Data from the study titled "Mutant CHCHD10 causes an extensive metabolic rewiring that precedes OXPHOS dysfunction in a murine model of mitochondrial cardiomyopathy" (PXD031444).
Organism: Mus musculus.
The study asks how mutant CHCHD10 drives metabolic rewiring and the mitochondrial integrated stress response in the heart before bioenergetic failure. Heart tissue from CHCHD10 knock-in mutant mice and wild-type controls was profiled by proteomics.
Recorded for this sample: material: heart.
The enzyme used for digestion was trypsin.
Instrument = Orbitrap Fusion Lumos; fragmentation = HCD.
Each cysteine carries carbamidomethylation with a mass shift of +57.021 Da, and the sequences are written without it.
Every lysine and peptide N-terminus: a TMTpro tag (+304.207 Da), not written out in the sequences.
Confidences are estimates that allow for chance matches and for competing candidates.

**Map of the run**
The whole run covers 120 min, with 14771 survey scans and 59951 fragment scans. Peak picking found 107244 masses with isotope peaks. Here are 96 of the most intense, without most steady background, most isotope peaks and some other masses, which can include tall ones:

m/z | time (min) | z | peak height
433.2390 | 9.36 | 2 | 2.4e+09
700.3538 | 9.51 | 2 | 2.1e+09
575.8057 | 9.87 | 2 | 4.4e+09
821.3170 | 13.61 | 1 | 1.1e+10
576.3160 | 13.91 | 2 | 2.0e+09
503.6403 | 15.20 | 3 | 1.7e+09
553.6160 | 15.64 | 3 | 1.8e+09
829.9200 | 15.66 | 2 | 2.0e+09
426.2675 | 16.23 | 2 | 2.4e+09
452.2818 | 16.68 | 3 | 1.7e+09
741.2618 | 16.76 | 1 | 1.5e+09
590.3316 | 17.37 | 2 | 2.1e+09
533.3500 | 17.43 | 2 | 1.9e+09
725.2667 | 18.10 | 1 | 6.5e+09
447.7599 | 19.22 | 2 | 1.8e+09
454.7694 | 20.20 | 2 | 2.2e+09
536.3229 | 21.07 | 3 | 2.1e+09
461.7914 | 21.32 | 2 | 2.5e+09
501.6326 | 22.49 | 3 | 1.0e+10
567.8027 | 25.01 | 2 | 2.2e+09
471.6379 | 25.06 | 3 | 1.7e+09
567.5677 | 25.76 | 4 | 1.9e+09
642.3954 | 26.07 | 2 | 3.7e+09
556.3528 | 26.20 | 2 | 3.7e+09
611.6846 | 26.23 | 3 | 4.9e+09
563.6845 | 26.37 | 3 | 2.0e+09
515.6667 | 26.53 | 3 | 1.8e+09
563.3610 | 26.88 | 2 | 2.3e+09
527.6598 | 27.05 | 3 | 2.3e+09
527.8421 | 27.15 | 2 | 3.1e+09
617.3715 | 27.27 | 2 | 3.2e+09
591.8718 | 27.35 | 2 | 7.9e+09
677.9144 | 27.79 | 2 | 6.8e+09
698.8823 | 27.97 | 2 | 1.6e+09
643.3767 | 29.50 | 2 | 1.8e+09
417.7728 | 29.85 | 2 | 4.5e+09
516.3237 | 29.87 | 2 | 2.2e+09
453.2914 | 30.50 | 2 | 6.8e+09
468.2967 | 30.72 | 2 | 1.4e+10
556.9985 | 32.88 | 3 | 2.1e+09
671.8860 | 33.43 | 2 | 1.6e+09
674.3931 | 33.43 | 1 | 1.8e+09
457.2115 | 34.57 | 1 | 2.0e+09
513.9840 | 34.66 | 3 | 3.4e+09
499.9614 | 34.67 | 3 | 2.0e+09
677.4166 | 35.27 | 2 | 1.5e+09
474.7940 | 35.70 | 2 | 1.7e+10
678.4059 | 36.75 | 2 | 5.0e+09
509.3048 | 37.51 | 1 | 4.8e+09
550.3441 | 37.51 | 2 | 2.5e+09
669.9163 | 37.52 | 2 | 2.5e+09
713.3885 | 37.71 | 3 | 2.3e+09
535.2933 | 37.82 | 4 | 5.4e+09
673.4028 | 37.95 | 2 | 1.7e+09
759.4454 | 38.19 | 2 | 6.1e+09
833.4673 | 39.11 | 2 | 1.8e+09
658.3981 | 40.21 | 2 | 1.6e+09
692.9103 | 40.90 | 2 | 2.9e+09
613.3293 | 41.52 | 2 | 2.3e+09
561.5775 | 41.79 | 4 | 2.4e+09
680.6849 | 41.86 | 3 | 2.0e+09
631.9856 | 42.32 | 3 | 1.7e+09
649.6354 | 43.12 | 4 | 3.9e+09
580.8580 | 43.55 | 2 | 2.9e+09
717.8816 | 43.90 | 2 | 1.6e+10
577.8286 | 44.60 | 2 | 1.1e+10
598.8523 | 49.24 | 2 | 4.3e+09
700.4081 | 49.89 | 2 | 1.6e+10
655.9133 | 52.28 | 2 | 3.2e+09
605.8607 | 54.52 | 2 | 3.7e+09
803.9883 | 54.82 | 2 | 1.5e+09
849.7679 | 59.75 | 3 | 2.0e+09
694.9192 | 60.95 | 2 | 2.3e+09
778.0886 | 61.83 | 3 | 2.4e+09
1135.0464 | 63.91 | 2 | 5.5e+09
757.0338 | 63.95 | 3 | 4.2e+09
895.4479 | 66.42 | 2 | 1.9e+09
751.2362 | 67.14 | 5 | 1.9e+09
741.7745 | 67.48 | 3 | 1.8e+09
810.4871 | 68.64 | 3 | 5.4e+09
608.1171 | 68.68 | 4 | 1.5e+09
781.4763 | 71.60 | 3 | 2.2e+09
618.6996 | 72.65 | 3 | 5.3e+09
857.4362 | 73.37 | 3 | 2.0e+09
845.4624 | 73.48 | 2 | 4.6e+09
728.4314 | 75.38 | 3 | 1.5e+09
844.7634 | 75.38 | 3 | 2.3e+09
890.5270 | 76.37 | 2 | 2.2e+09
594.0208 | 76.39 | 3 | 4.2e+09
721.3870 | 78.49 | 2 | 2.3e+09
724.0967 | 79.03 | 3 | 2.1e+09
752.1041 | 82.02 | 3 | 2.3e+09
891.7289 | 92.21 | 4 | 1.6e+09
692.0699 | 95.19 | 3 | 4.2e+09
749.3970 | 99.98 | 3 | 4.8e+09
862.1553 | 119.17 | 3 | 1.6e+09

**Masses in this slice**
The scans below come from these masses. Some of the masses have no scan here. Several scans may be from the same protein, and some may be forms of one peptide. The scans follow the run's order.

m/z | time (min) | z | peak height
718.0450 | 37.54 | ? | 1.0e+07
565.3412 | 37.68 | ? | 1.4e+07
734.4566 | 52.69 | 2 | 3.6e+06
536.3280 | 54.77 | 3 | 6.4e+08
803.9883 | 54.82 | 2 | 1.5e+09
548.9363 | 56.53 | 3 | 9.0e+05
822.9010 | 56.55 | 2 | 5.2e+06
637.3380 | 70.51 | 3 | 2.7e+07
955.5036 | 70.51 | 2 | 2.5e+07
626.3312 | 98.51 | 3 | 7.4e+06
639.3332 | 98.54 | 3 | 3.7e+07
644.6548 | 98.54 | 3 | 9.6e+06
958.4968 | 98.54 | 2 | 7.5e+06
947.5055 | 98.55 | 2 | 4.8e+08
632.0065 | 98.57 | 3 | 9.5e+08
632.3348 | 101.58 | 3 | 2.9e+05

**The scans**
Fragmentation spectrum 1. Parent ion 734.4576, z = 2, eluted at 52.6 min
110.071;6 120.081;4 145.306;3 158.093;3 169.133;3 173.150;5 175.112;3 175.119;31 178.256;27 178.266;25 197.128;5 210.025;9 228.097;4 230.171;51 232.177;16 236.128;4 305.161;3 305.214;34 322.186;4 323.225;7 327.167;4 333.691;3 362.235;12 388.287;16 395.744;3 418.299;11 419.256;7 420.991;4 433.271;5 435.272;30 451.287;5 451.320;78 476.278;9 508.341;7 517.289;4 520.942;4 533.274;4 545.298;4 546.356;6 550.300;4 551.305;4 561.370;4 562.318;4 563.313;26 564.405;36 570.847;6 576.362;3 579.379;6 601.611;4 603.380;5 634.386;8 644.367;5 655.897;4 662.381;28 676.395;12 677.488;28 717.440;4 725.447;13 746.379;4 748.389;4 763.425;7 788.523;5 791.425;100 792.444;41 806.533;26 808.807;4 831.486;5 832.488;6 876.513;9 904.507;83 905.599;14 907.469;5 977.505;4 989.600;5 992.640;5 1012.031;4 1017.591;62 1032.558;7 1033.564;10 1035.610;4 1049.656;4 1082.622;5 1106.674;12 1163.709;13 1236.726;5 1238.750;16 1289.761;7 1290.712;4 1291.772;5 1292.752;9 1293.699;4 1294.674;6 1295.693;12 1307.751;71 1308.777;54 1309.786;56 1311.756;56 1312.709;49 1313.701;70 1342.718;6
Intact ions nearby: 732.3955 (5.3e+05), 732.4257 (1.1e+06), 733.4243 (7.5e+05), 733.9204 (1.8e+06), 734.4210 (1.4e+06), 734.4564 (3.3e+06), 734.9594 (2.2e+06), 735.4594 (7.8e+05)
Putative peptide: GGGSVELLK, 0.99
Protein: Trifunctional enzyme subunit alpha, mitochondrial (Hadha, Q8BMS1)
What each peak is:
m/z 451.320: y1
m/z 564.405: y2
m/z 677.488: y3
m/z 806.533: y4
m/z 905.599: y5
m/z 992.640: y6
m/z 1049.656: y7
m/z 1106.674: y8
m/z 362.235: b1
m/z 419.256: b2
m/z 476.278: b3
m/z 563.313: b4
m/z 662.381: b5
m/z 791.425: b6
m/z 904.507: b7
m/z 1017.591: b8
m/z 788.523: y4-H2O
m/z 545.298: b4-H2O
m/z 644.367: b5-H2O
m/z 634.386: a5
m/z 763.425: a6
m/z 876.513: a7
m/z 989.600: a8
m/z 725.447: prec-H2O^2
m/z 305.214: intact tag

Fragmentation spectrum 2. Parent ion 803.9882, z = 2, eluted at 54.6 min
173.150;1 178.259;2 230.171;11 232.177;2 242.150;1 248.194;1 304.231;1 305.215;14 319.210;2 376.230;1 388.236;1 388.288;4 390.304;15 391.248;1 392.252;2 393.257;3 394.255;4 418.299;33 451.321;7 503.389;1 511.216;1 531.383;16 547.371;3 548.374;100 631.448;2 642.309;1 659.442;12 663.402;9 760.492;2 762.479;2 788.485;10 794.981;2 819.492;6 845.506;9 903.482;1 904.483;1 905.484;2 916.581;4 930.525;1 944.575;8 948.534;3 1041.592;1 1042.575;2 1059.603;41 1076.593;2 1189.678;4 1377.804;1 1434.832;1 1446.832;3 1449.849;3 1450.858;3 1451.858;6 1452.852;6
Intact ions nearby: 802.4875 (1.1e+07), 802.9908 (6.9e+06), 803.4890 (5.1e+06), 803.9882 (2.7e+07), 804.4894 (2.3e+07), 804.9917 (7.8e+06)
Putative peptide: ILQEGVDPK, 0.99
Protein: Trifunctional enzyme subunit alpha, mitochondrial (Hadha, Q8BMS1)
What each peak is:
m/z 451.321: y1
m/z 548.374: y2
m/z 663.402: y3
m/z 819.492: y5
m/z 948.534: y6
m/z 1076.593: y7
m/z 1189.678: y8
m/z 418.299: b1
m/z 531.383: b2
m/z 659.442: b3
m/z 788.485: b4
m/z 845.506: b5
m/z 944.575: b6
m/z 1059.603: b7
m/z 930.525: y6-H2O
m/z 1041.592: b7-H2O
m/z 1042.575: b7-NH3
m/z 390.304: a1
m/z 503.389: a2
m/z 631.448: a3
m/z 760.492: a4
m/z 916.581: a6
m/z 794.981: prec-H2O^2
m/z 242.150: int(LQ)
m/z 305.215: intact tag

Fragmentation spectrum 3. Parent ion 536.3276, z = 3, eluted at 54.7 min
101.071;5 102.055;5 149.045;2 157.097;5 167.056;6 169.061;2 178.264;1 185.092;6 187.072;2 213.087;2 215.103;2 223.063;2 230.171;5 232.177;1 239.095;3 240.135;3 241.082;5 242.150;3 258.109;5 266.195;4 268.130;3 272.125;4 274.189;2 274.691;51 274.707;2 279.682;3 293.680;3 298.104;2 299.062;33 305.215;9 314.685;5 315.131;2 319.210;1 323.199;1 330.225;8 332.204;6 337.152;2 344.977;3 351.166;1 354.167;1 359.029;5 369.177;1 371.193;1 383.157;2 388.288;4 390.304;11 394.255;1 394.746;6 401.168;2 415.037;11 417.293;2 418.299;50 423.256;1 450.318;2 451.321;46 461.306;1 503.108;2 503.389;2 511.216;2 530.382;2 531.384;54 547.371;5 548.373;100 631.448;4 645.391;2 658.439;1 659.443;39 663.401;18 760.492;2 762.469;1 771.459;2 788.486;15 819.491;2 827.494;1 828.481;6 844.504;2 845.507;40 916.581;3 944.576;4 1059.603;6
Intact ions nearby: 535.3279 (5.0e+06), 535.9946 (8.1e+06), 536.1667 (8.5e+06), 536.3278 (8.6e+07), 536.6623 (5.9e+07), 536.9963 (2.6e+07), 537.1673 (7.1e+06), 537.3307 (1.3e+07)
Same neutral mass as scan 2, at another charge and at about the same time. The peaks in common include scan 2's b4, b5, b6, b7, y1, y2, y3 and y5.
Putative peptide: ILQEGVDPK, 0.99
Protein: Trifunctional enzyme subunit alpha, mitochondrial (Hadha, Q8BMS1)
What each peak is:
m/z 451.321: y1
m/z 548.373: y2
m/z 274.691: y2^2
m/z 663.401: y3
m/z 332.204: y3^2
m/z 762.469: y4
m/z 819.491: y5
m/z 418.299: b1
m/z 531.384: b2
m/z 659.443: b3
m/z 788.486: b4
m/z 845.507: b5
m/z 944.576: b6
m/z 1059.603: b7
m/z 645.391: y3-H2O
m/z 323.199: y3-H2O^2
m/z 771.459: b4-NH3
m/z 827.494: b5-H2O
m/z 828.481: b5-NH3
m/z 390.304: a1
m/z 503.389: a2
m/z 631.448: a3
m/z 760.492: a4
m/z 916.581: a6
m/z 157.097: int(GV)
m/z 169.061: int(EG-H2O)
m/z 185.092: int(DP-CO)
m/z 187.072: int(EG)
m/z 213.087: int(DP)
m/z 215.103: int(VD)
m/z 242.150: int(LQ)
m/z 258.109: int(QE)
m/z 272.125: int(GVD)
m/z 315.131: int(QEG)
m/z 369.177: int(GVDP)
m/z 371.193: int(LQE)
m/z 401.168: int(EGVD)
m/z 101.071: imm. Q
m/z 102.055: imm. E
m/z 305.215: intact tag

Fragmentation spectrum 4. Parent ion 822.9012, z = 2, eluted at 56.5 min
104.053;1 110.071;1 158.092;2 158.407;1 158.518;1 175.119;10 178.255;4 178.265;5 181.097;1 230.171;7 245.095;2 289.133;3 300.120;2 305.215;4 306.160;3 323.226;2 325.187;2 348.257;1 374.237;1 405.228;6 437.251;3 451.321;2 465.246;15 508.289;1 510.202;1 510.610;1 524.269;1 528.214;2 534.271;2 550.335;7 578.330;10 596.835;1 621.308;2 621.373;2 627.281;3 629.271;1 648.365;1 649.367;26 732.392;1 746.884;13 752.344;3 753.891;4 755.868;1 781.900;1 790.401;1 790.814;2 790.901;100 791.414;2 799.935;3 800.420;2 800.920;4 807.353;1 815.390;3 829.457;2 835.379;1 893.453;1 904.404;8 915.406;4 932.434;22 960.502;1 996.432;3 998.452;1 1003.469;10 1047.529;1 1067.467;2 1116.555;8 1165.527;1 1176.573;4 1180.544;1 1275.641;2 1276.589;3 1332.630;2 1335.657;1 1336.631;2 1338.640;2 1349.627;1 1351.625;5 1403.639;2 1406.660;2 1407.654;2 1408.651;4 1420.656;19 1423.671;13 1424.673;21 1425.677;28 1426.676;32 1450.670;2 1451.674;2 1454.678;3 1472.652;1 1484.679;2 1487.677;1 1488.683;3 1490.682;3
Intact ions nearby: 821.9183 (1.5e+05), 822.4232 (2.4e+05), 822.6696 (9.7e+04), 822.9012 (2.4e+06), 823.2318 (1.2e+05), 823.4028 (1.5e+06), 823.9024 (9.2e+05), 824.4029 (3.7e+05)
Putative peptide: CLAPM(+15.99)MSEVMR, 0.99
Protein: Trifunctional enzyme subunit alpha, mitochondrial (Hadha, Q8BMS1)
What each peak is:
m/z 175.119: y1
m/z 306.160: y2
m/z 405.228: y3
m/z 534.271: y4
m/z 621.308: y5
m/z 752.344: y6
m/z 996.432: y8
m/z 1067.467: y9
m/z 1180.544: y10
m/z 465.246: b1
m/z 578.330: b2
m/z 649.367: b3
m/z 893.453: b5
m/z 158.092: y1-NH3
m/z 289.133: y2-NH3
m/z 835.379: y7-CH4SO
m/z 932.434: y8-CH4SO
m/z 1003.469: y9-CH4SO
m/z 1116.555: y10-CH4SO
m/z 829.457: b5-CH4SO
m/z 960.502: b6-CH4SO
m/z 1047.529: b7-CH4SO
m/z 1176.573: b8-CH4SO
m/z 1275.641: b9-CH4SO
m/z 437.251: a1
m/z 550.335: a2
m/z 621.373: a3
m/z 790.901: prec-CH4SO^2
m/z 104.053: imm. M
m/z 305.215: intact tag

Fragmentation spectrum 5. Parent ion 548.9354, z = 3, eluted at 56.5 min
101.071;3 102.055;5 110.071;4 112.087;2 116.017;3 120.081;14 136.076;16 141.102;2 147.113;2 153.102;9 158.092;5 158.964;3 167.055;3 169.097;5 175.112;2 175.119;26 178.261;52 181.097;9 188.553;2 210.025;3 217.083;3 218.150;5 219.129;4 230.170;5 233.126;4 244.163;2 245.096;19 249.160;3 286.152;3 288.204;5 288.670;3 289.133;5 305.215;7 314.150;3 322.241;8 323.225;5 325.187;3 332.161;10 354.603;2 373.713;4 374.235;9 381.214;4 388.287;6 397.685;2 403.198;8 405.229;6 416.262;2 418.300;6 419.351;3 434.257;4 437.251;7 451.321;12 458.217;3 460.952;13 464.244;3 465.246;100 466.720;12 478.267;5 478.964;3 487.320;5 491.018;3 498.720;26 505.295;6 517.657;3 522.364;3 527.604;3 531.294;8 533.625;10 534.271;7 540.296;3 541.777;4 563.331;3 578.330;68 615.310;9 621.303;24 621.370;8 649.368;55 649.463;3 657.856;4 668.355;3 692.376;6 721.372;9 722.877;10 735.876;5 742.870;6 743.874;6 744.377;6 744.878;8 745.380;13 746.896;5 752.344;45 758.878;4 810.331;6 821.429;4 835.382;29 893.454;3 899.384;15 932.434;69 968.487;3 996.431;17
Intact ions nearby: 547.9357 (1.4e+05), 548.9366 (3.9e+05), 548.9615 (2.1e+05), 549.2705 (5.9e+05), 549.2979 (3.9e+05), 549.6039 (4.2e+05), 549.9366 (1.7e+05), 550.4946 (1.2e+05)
Same neutral mass as scan 4, in a different charge state and at about the same time. Recurring here: that scan's b3, b5, y1, y3, y4, y5, y6 and y8.
Putative peptide: CLAPM(+15.99)MSEVMR, 0.99
Protein: Trifunctional enzyme subunit alpha, mitochondrial (Hadha, Q8BMS1)
What each peak is:
m/z 175.119: y1
m/z 405.229: y3
m/z 534.271: y4
m/z 621.303: y5
m/z 752.344: y6
m/z 899.384: y7
m/z 996.431: y8
m/z 498.720: y8^2
m/z 465.246: b1
m/z 578.330: b2
m/z 649.368: b3
m/z 893.454: b5
m/z 158.092: y1-NH3
m/z 289.133: y2-NH3
m/z 835.382: y7-CH4SO
m/z 932.434: y8-CH4SO
m/z 466.720: y8-CH4SO^2
m/z 437.251: a1
m/z 621.370: a3
m/z 527.604: prec-CH4SO^3
m/z 141.102: int(AP-CO)
m/z 169.097: int(AP)
m/z 217.083: int(SE)
m/z 245.096: int(PM(+15.99))
m/z 102.055: imm. E
m/z 112.087: imm. R-NH3
m/z 305.215: intact tag

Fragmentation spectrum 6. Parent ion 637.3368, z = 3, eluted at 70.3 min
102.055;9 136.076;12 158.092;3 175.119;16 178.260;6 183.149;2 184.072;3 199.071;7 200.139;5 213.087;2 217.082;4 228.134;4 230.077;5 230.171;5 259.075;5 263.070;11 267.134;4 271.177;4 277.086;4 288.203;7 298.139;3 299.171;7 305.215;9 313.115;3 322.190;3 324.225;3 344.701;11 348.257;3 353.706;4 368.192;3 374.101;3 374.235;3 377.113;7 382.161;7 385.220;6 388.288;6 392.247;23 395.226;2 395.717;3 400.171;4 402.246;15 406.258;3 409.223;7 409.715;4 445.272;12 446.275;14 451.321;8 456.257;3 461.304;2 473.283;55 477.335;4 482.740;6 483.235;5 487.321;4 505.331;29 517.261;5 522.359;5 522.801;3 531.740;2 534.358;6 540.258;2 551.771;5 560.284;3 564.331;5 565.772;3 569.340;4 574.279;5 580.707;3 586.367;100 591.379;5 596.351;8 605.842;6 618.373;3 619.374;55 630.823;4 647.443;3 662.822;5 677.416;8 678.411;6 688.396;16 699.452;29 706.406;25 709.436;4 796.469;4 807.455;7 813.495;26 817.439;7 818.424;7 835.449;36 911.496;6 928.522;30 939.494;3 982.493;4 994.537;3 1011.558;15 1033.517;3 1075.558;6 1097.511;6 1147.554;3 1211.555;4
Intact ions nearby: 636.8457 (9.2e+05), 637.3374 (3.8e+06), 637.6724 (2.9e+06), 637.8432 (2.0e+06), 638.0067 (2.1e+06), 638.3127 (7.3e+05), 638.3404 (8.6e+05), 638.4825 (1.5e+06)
Putative peptide: SLNSEM(+15.99)DNILANLR, 0.99
Protein: Trifunctional enzyme subunit alpha, mitochondrial (Hadha, Q8BMS1)
What each peak is:
m/z 175.119: y1
m/z 288.203: y2
m/z 402.246: y3
m/z 473.283: y4
m/z 586.367: y5
m/z 699.452: y6
m/z 813.495: y7
m/z 928.522: y8
m/z 1075.558: y9
m/z 392.247: b1
m/z 505.331: b2
m/z 619.374: b3
m/z 706.406: b4
m/z 835.449: b5
m/z 982.493: b6
m/z 1097.511: b7
m/z 1211.555: b8
m/z 158.092: y1-NH3
m/z 271.177: y2-NH3
m/z 385.220: y3-NH3
m/z 456.257: y4-NH3
m/z 569.340: y5-NH3
m/z 796.469: y7-NH3
m/z 911.496: y8-NH3
m/z 1011.558: y9-CH4SO
m/z 487.321: b2-H2O
m/z 688.396: b4-H2O
m/z 817.439: b5-H2O
m/z 818.424: b5-NH3
m/z 1033.517: b7-CH4SO
m/z 1147.554: b8-CH4SO
m/z 477.335: a2
m/z 591.379: a3
m/z 678.411: a4
m/z 807.455: a5
m/z 199.071: int(SE-H2O)
m/z 200.139: int(LN-CO)
m/z 217.082: int(SE)
m/z 228.134: int(LN)
m/z 230.077: int(DN)
m/z 259.075: int(EM(+15.99)-H2O)
m/z 263.070: int(M(+15.99)D)
m/z 277.086: int(EM(+15.99))
m/z 299.171: int(LAN)
m/z 377.113: int(M(+15.99)DN)
m/z 102.055: imm. E
m/z 305.215: intact tag

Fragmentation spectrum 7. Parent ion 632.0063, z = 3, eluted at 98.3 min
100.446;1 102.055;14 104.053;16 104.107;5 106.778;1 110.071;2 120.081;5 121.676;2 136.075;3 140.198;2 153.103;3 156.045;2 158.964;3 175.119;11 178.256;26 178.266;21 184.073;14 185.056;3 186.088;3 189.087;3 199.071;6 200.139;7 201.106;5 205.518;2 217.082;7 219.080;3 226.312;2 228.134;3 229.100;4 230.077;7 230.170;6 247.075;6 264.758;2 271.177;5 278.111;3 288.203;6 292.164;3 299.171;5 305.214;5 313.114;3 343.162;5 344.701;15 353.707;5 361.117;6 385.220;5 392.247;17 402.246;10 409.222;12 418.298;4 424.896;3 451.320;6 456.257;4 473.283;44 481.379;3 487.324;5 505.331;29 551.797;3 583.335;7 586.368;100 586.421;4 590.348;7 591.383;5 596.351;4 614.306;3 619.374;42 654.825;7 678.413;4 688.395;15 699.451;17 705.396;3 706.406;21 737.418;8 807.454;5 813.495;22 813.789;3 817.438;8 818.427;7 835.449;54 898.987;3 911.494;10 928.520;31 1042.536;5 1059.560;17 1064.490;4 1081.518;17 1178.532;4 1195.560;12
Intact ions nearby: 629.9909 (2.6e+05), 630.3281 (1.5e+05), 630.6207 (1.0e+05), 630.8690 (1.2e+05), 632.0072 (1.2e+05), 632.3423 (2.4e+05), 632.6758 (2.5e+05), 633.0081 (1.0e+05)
Relative to scan 6, this peptide measures about 15.99 Da lighter. Shared peaks include scan 6's y1, y2, y3, y4, y5, y6, y7 and y8. Shifted by that mass: scan 6's b7 to 1081.518, b8 to 1195.560, y9 to 1059.560.
Putative peptide: SLNSEMDNILANLR, 0.99
Protein: Trifunctional enzyme subunit alpha, mitochondrial (Hadha, Q8BMS1)
What each peak is:
m/z 175.119: y1
m/z 288.203: y2
m/z 402.246: y3
m/z 473.283: y4
m/z 586.368: y5
m/z 699.451: y6
m/z 813.495: y7
m/z 928.520: y8
m/z 1059.560: y9
m/z 392.247: b1
m/z 505.331: b2
m/z 619.374: b3
m/z 706.406: b4
m/z 835.449: b5
m/z 1081.518: b7
m/z 1195.560: b8
m/z 271.177: y2-NH3
m/z 385.220: y3-NH3
m/z 456.257: y4-NH3
m/z 911.494: y8-NH3
m/z 1042.536: y9-NH3
m/z 487.324: b2-H2O
m/z 688.395: b4-H2O
m/z 817.438: b5-H2O
m/z 818.427: b5-NH3
m/z 1064.490: b7-NH3
m/z 1178.532: b8-NH3
m/z 591.383: a3
m/z 678.413: a4
m/z 807.454: a5
m/z 186.088: int(AN)
m/z 189.087: int(SE-CO)
m/z 199.071: int(SE-H2O)
m/z 200.139: int(LN-CO)
m/z 217.082: int(SE)
m/z 219.080: int(MD-CO)
m/z 228.134: int(LN)
m/z 230.077: int(DN)
m/z 247.075: int(MD)
m/z 299.171: int(LAN)
m/z 343.162: int(DNI)
m/z 361.117: int(MDN)
m/z 102.055: imm. E
m/z 104.053: imm. M
m/z 305.214: intact tag

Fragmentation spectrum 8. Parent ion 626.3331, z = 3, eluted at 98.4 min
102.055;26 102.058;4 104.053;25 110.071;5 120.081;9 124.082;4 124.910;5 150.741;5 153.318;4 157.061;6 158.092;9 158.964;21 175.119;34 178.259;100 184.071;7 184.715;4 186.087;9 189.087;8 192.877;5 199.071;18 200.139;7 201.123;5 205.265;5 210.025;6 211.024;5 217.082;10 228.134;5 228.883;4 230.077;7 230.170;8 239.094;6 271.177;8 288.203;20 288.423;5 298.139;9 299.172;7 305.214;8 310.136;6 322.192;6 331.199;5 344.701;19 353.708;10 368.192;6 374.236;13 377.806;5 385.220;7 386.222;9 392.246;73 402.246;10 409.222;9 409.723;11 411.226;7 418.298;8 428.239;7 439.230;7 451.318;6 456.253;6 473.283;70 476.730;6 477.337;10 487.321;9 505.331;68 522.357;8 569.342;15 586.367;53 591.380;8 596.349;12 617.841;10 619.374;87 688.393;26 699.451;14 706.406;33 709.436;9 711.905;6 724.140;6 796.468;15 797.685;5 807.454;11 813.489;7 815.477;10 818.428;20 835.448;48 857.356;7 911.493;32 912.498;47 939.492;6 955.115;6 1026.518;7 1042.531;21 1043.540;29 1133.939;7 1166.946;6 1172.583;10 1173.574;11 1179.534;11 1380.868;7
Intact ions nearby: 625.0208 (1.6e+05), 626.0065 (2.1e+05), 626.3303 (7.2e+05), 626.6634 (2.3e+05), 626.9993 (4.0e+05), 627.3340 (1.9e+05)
Compared with scan 7, the neutral mass is about 17.02 Da lighter. Recurring here: that scan's b4, b5, y1, y2, y3, y4, y5 and y6. Moved by the same mass: scan 7's y7 to 796.468, y8 to 911.493, y9 to 1042.531.
Putative peptide: SLNSEMDN(-17.03)ILANLR, 0.70; else anything else, 0.30
Protein: Trifunctional enzyme subunit alpha, mitochondrial (Hadha, Q8BMS1), if the peptide is right
What each peak is:
m/z 175.119: y1
m/z 288.203: y2
m/z 402.246: y3
m/z 473.283: y4
m/z 586.367: y5
m/z 699.451: y6
m/z 796.468: y7
m/z 911.493: y8
m/z 456.253: y8^2
m/z 1042.531: y9
m/z 392.246: b1
m/z 505.331: b2
m/z 619.374: b3
m/z 706.406: b4
m/z 835.448: b5
m/z 158.092: y1-NH3
m/z 271.177: y2-NH3
m/z 385.220: y3-NH3
m/z 569.342: y5-NH3
m/z 487.321: b2-H2O
m/z 688.393: b4-H2O
m/z 818.428: b5-NH3
m/z 477.337: a2
m/z 591.380: a3
m/z 807.454: a5
m/z 186.087: int(AN)
m/z 189.087: int(SE-CO)
m/z 199.071: int(SE-H2O)
m/z 200.139: int(LN-CO)
m/z 217.082: int(SE)
m/z 228.134: int(LN)
m/z 299.172: int(LAN)
m/z 102.055: imm. E
m/z 104.053: imm. M
m/z 305.214: intact tag

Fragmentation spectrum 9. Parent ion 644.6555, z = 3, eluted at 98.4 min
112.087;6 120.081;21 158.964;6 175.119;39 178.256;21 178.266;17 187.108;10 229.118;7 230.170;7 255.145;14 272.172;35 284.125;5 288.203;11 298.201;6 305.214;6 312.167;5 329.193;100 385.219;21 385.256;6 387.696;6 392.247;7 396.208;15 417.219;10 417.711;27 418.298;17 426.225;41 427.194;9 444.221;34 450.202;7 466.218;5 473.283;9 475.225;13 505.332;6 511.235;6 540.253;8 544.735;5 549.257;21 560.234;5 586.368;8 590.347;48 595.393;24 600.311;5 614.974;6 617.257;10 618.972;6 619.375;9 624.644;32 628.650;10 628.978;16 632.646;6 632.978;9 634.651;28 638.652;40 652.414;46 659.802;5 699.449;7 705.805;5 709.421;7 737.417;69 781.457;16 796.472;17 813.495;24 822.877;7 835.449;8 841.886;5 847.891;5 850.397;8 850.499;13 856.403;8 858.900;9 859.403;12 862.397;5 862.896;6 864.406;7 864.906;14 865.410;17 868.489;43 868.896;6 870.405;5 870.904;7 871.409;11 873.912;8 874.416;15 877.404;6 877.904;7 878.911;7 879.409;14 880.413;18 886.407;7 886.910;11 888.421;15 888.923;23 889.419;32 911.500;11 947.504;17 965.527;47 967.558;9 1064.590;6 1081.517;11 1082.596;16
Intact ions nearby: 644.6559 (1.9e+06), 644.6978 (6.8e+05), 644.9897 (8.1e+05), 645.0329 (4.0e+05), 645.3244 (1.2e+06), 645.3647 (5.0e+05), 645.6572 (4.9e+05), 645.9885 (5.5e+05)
Compared with scan 7, the neutral mass is about 37.95 Da heavier. Recurring here: that scan's b3, b5, y1, y2, y4, y5, y6 and y7.
Putative peptide: SLNSEMDNILANLR and a calcium ion in place of two protons (+37.947 Da), position not fixed by the fragments, 0.90
Protein: Trifunctional enzyme subunit alpha, mitochondrial (Hadha, Q8BMS1)
What each peak is:
m/z 175.119: y1
m/z 288.203: y2
m/z 473.283: y4
m/z 586.368: y5
m/z 699.449: y6
m/z 813.495: y7
m/z 549.257: y9^2
m/z 392.247: b1
m/z 505.332: b2
m/z 619.375: b3
m/z 835.449: b5
m/z 385.219: y3-NH3
m/z 796.472: y7-NH3
m/z 475.225: y8-NH3^2
m/z 540.253: y9-H2O^2
m/z 705.805: y12-NH3^2
m/z 638.652: prec-H2O^3
m/z 112.087: imm. R-NH3
m/z 305.214: intact tag

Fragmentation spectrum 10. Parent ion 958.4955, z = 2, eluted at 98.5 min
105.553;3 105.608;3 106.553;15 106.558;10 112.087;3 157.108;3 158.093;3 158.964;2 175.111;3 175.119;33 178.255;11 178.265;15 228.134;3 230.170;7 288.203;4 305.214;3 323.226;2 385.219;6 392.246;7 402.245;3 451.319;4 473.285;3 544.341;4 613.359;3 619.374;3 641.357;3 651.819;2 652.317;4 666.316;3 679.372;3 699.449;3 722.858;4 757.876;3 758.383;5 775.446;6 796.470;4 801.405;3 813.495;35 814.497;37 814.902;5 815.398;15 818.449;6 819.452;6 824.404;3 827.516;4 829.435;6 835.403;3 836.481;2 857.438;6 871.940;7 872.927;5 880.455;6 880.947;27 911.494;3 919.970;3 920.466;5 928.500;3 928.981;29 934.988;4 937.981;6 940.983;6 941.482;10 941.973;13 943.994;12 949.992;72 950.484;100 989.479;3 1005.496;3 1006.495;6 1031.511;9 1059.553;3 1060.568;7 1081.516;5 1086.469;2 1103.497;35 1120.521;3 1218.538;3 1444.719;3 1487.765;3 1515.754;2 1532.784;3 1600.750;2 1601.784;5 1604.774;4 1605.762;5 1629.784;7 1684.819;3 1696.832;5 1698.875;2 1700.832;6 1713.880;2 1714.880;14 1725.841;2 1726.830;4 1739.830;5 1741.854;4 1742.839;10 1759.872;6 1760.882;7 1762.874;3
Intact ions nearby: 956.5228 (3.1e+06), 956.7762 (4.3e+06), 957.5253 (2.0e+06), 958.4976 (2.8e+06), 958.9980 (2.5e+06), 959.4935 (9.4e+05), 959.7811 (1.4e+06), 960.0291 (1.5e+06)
Compared with scan 7, the neutral mass is about 21.98 Da heavier. The peaks in common include that scan's b3, y1, y2, y3, y4, y6, y7 and y9. Moved by the same mass: that scan's b5 to 857.438, b7 to 1103.497.
Putative peptide: SLNSEMDNILANLR with a sodium ion in place of a proton (+21.982 Da) (unlocalised), 0.90
Protein: Trifunctional enzyme subunit alpha, mitochondrial (Hadha, Q8BMS1)
What each peak is:
m/z 175.119: y1
m/z 288.203: y2
m/z 402.245: y3
m/z 473.285: y4
m/z 699.449: y6
m/z 813.495: y7
m/z 1059.553: y9
m/z 392.246: b1
m/z 619.374: b3
m/z 857.438: b5
m/z 1103.497: b7
m/z 1741.854: b13
m/z 157.108: y1-H2O
m/z 158.093: y1-NH3
m/z 385.219: y3-NH3
m/z 796.470: y7-NH3
m/z 911.494: y8-NH3
m/z 1086.469: b7-NH3
m/z 829.435: a5
m/z 1713.880: a13
m/z 949.992: prec-NH3^2
m/z 112.087: imm. R-NH3
m/z 305.214: intact tag

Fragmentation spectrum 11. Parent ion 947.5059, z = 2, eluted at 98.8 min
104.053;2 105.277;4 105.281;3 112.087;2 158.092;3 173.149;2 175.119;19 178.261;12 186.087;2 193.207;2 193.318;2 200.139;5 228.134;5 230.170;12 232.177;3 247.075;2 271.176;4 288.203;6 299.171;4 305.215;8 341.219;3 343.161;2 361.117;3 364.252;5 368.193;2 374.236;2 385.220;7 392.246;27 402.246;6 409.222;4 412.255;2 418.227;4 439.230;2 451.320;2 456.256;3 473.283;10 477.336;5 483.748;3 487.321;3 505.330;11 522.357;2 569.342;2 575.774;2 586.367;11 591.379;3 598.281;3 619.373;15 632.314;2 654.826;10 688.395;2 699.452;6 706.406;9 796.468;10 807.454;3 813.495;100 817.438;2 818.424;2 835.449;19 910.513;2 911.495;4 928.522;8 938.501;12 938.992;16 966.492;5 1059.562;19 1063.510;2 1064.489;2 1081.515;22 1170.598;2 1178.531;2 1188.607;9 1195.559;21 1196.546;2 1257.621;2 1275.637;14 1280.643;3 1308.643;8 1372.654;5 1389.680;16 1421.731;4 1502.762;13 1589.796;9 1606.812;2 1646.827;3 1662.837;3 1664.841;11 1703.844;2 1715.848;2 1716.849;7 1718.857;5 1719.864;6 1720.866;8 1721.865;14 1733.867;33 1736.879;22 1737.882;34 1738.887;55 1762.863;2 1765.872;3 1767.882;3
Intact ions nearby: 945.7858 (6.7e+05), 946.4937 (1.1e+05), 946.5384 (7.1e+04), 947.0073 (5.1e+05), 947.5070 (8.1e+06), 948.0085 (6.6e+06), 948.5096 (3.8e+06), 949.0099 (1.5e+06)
The same neutral mass as scan 7, at another charge. Recurring here: that scan's y2, y3, y4, y5, y6, y7, y8 and y9.
Putative peptide: SLNSEMDNILANLR, 0.99
Protein: Trifunctional enzyme subunit alpha, mitochondrial (Hadha, Q8BMS1)
What each peak is:
m/z 175.119: y1
m/z 288.203: y2
m/z 402.246: y3
m/z 473.283: y4
m/z 586.367: y5
m/z 699.452: y6
m/z 813.495: y7
m/z 928.522: y8
m/z 1059.562: y9
m/z 1188.607: y10
m/z 1275.637: y11
m/z 1389.680: y12
m/z 1502.762: y13
m/z 392.246: b1
m/z 505.330: b2
m/z 619.373: b3
m/z 706.406: b4
m/z 835.449: b5
m/z 966.492: b6
m/z 1081.515: b7
m/z 1195.559: b8
m/z 1308.643: b9
m/z 1421.731: b10
m/z 1606.812: b12
m/z 158.092: y1-NH3
m/z 271.176: y2-NH3
m/z 385.220: y3-NH3
m/z 456.256: y4-NH3
m/z 569.342: y5-NH3
m/z 796.468: y7-NH3
m/z 910.513: y8-H2O
m/z 911.495: y8-NH3
m/z 1170.598: y10-H2O
m/z 1257.621: y11-H2O
m/z 1372.654: y12-NH3
m/z 487.321: b2-H2O
m/z 688.395: b4-H2O
m/z 817.438: b5-H2O
m/z 818.424: b5-NH3
m/z 1063.510: b7-H2O
m/z 1064.489: b7-NH3
m/z 1178.531: b8-NH3
m/z 364.252: a1
m/z 477.336: a2
m/z 591.379: a3
m/z 807.454: a5
m/z 1280.643: a9
m/z 938.501: prec-H2O^2
m/z 938.992: prec-NH3^2
m/z 186.087: int(AN)
m/z 200.139: int(LN-CO)
m/z 228.134: int(LN)
m/z 247.075: int(MD)
m/z 299.171: int(LAN)
m/z 341.219: int(NIL)
m/z 343.161: int(DNI)
m/z 361.117: int(MDN)
m/z 412.255: int(NILA)
m/z 104.053: imm. M
m/z 112.087: imm. R-NH3
m/z 305.215: intact tag

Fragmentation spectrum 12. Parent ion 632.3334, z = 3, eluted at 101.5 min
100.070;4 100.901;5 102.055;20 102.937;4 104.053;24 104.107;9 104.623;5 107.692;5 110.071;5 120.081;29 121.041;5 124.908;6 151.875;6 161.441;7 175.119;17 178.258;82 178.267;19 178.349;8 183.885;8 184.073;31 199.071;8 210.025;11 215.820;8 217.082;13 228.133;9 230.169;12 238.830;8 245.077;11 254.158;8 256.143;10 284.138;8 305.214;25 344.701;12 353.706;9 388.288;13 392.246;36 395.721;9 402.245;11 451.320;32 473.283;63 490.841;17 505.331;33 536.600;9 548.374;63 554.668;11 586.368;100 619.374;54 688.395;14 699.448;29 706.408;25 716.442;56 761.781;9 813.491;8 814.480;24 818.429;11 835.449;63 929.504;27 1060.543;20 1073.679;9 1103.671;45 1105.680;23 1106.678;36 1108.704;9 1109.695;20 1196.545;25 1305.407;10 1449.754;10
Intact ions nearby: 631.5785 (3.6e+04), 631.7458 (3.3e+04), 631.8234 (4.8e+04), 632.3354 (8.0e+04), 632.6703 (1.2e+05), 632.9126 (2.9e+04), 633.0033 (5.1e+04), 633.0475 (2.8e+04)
Relative to scan 11, this peptide measures about 0.98 Da heavier. Shared peaks include scan 11's b3, b4, b5, y1, y3, y4, y5 and y6. Moved by the same mass: scan 11's b8 to 1196.545, y7 to 814.480, y8 to 929.504, y9 to 1060.543.
Putative peptide: SLNSEMDN(+0.98)ILANLR, 0.99
Protein: Trifunctional enzyme subunit alpha, mitochondrial (Hadha, Q8BMS1)
What each peak is:
m/z 175.119: y1
m/z 402.245: y3
m/z 473.283: y4
m/z 586.368: y5
m/z 699.448: y6
m/z 814.480: y7
m/z 929.504: y8
m/z 1060.543: y9
m/z 392.246: b1
m/z 505.331: b2
m/z 619.374: b3
m/z 706.408: b4
m/z 835.449: b5
m/z 1196.545: b8
m/z 688.395: b4-H2O
m/z 818.429: b5-NH3
m/z 199.071: int(SE-H2O)
m/z 217.082: int(SE)
m/z 228.133: int(LN)
m/z 102.055: imm. E
m/z 104.053: imm. M
m/z 305.214: intact tag

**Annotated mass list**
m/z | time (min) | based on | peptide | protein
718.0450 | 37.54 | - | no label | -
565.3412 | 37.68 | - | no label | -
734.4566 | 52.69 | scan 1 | GGGSVELLK | Hadha
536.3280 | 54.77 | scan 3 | ILQEGVDPK | Hadha
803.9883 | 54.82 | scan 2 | ILQEGVDPK | Hadha
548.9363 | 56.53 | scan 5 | CLAPM(+15.99)MSEVMR | Hadha
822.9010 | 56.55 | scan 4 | CLAPM(+15.99)MSEVMR | Hadha
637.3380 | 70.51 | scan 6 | SLNSEM(+15.99)DNILANLR | Hadha
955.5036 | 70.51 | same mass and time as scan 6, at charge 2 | SLNSEM(+15.99)DNILANLR | Hadha
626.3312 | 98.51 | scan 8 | SLNSEMDN(-17.03)ILANLR (uncertain) | Hadha, if the peptide is right
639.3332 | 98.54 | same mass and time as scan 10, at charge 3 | SLNSEMDNILANLR + a sodium ion in place of a proton (+21.982 Da) (site open) | Hadha
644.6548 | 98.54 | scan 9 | SLNSEMDNILANLR + a calcium ion in place of two protons (+37.947 Da) (site open) | Hadha
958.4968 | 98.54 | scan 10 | SLNSEMDNILANLR and a sodium ion in place of a proton (+21.982 Da), position not fixed by the fragments | Hadha
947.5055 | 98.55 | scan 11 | SLNSEMDNILANLR | Hadha
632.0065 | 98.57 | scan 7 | SLNSEMDNILANLR | Hadha
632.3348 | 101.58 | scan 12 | SLNSEMDN(+0.98)ILANLR | Hadha

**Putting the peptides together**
- Scans 1, 2, 3, 4, 5, 6, 7, 9, 10, 11 and 12: 4 peptides of Trifunctional enzyme subunit alpha, mitochondrial (Hadha, Q8BMS1). These scans cover residues 550-569, 612-620 and 647-660 of its 763 residues. Scan 8 may belong here too.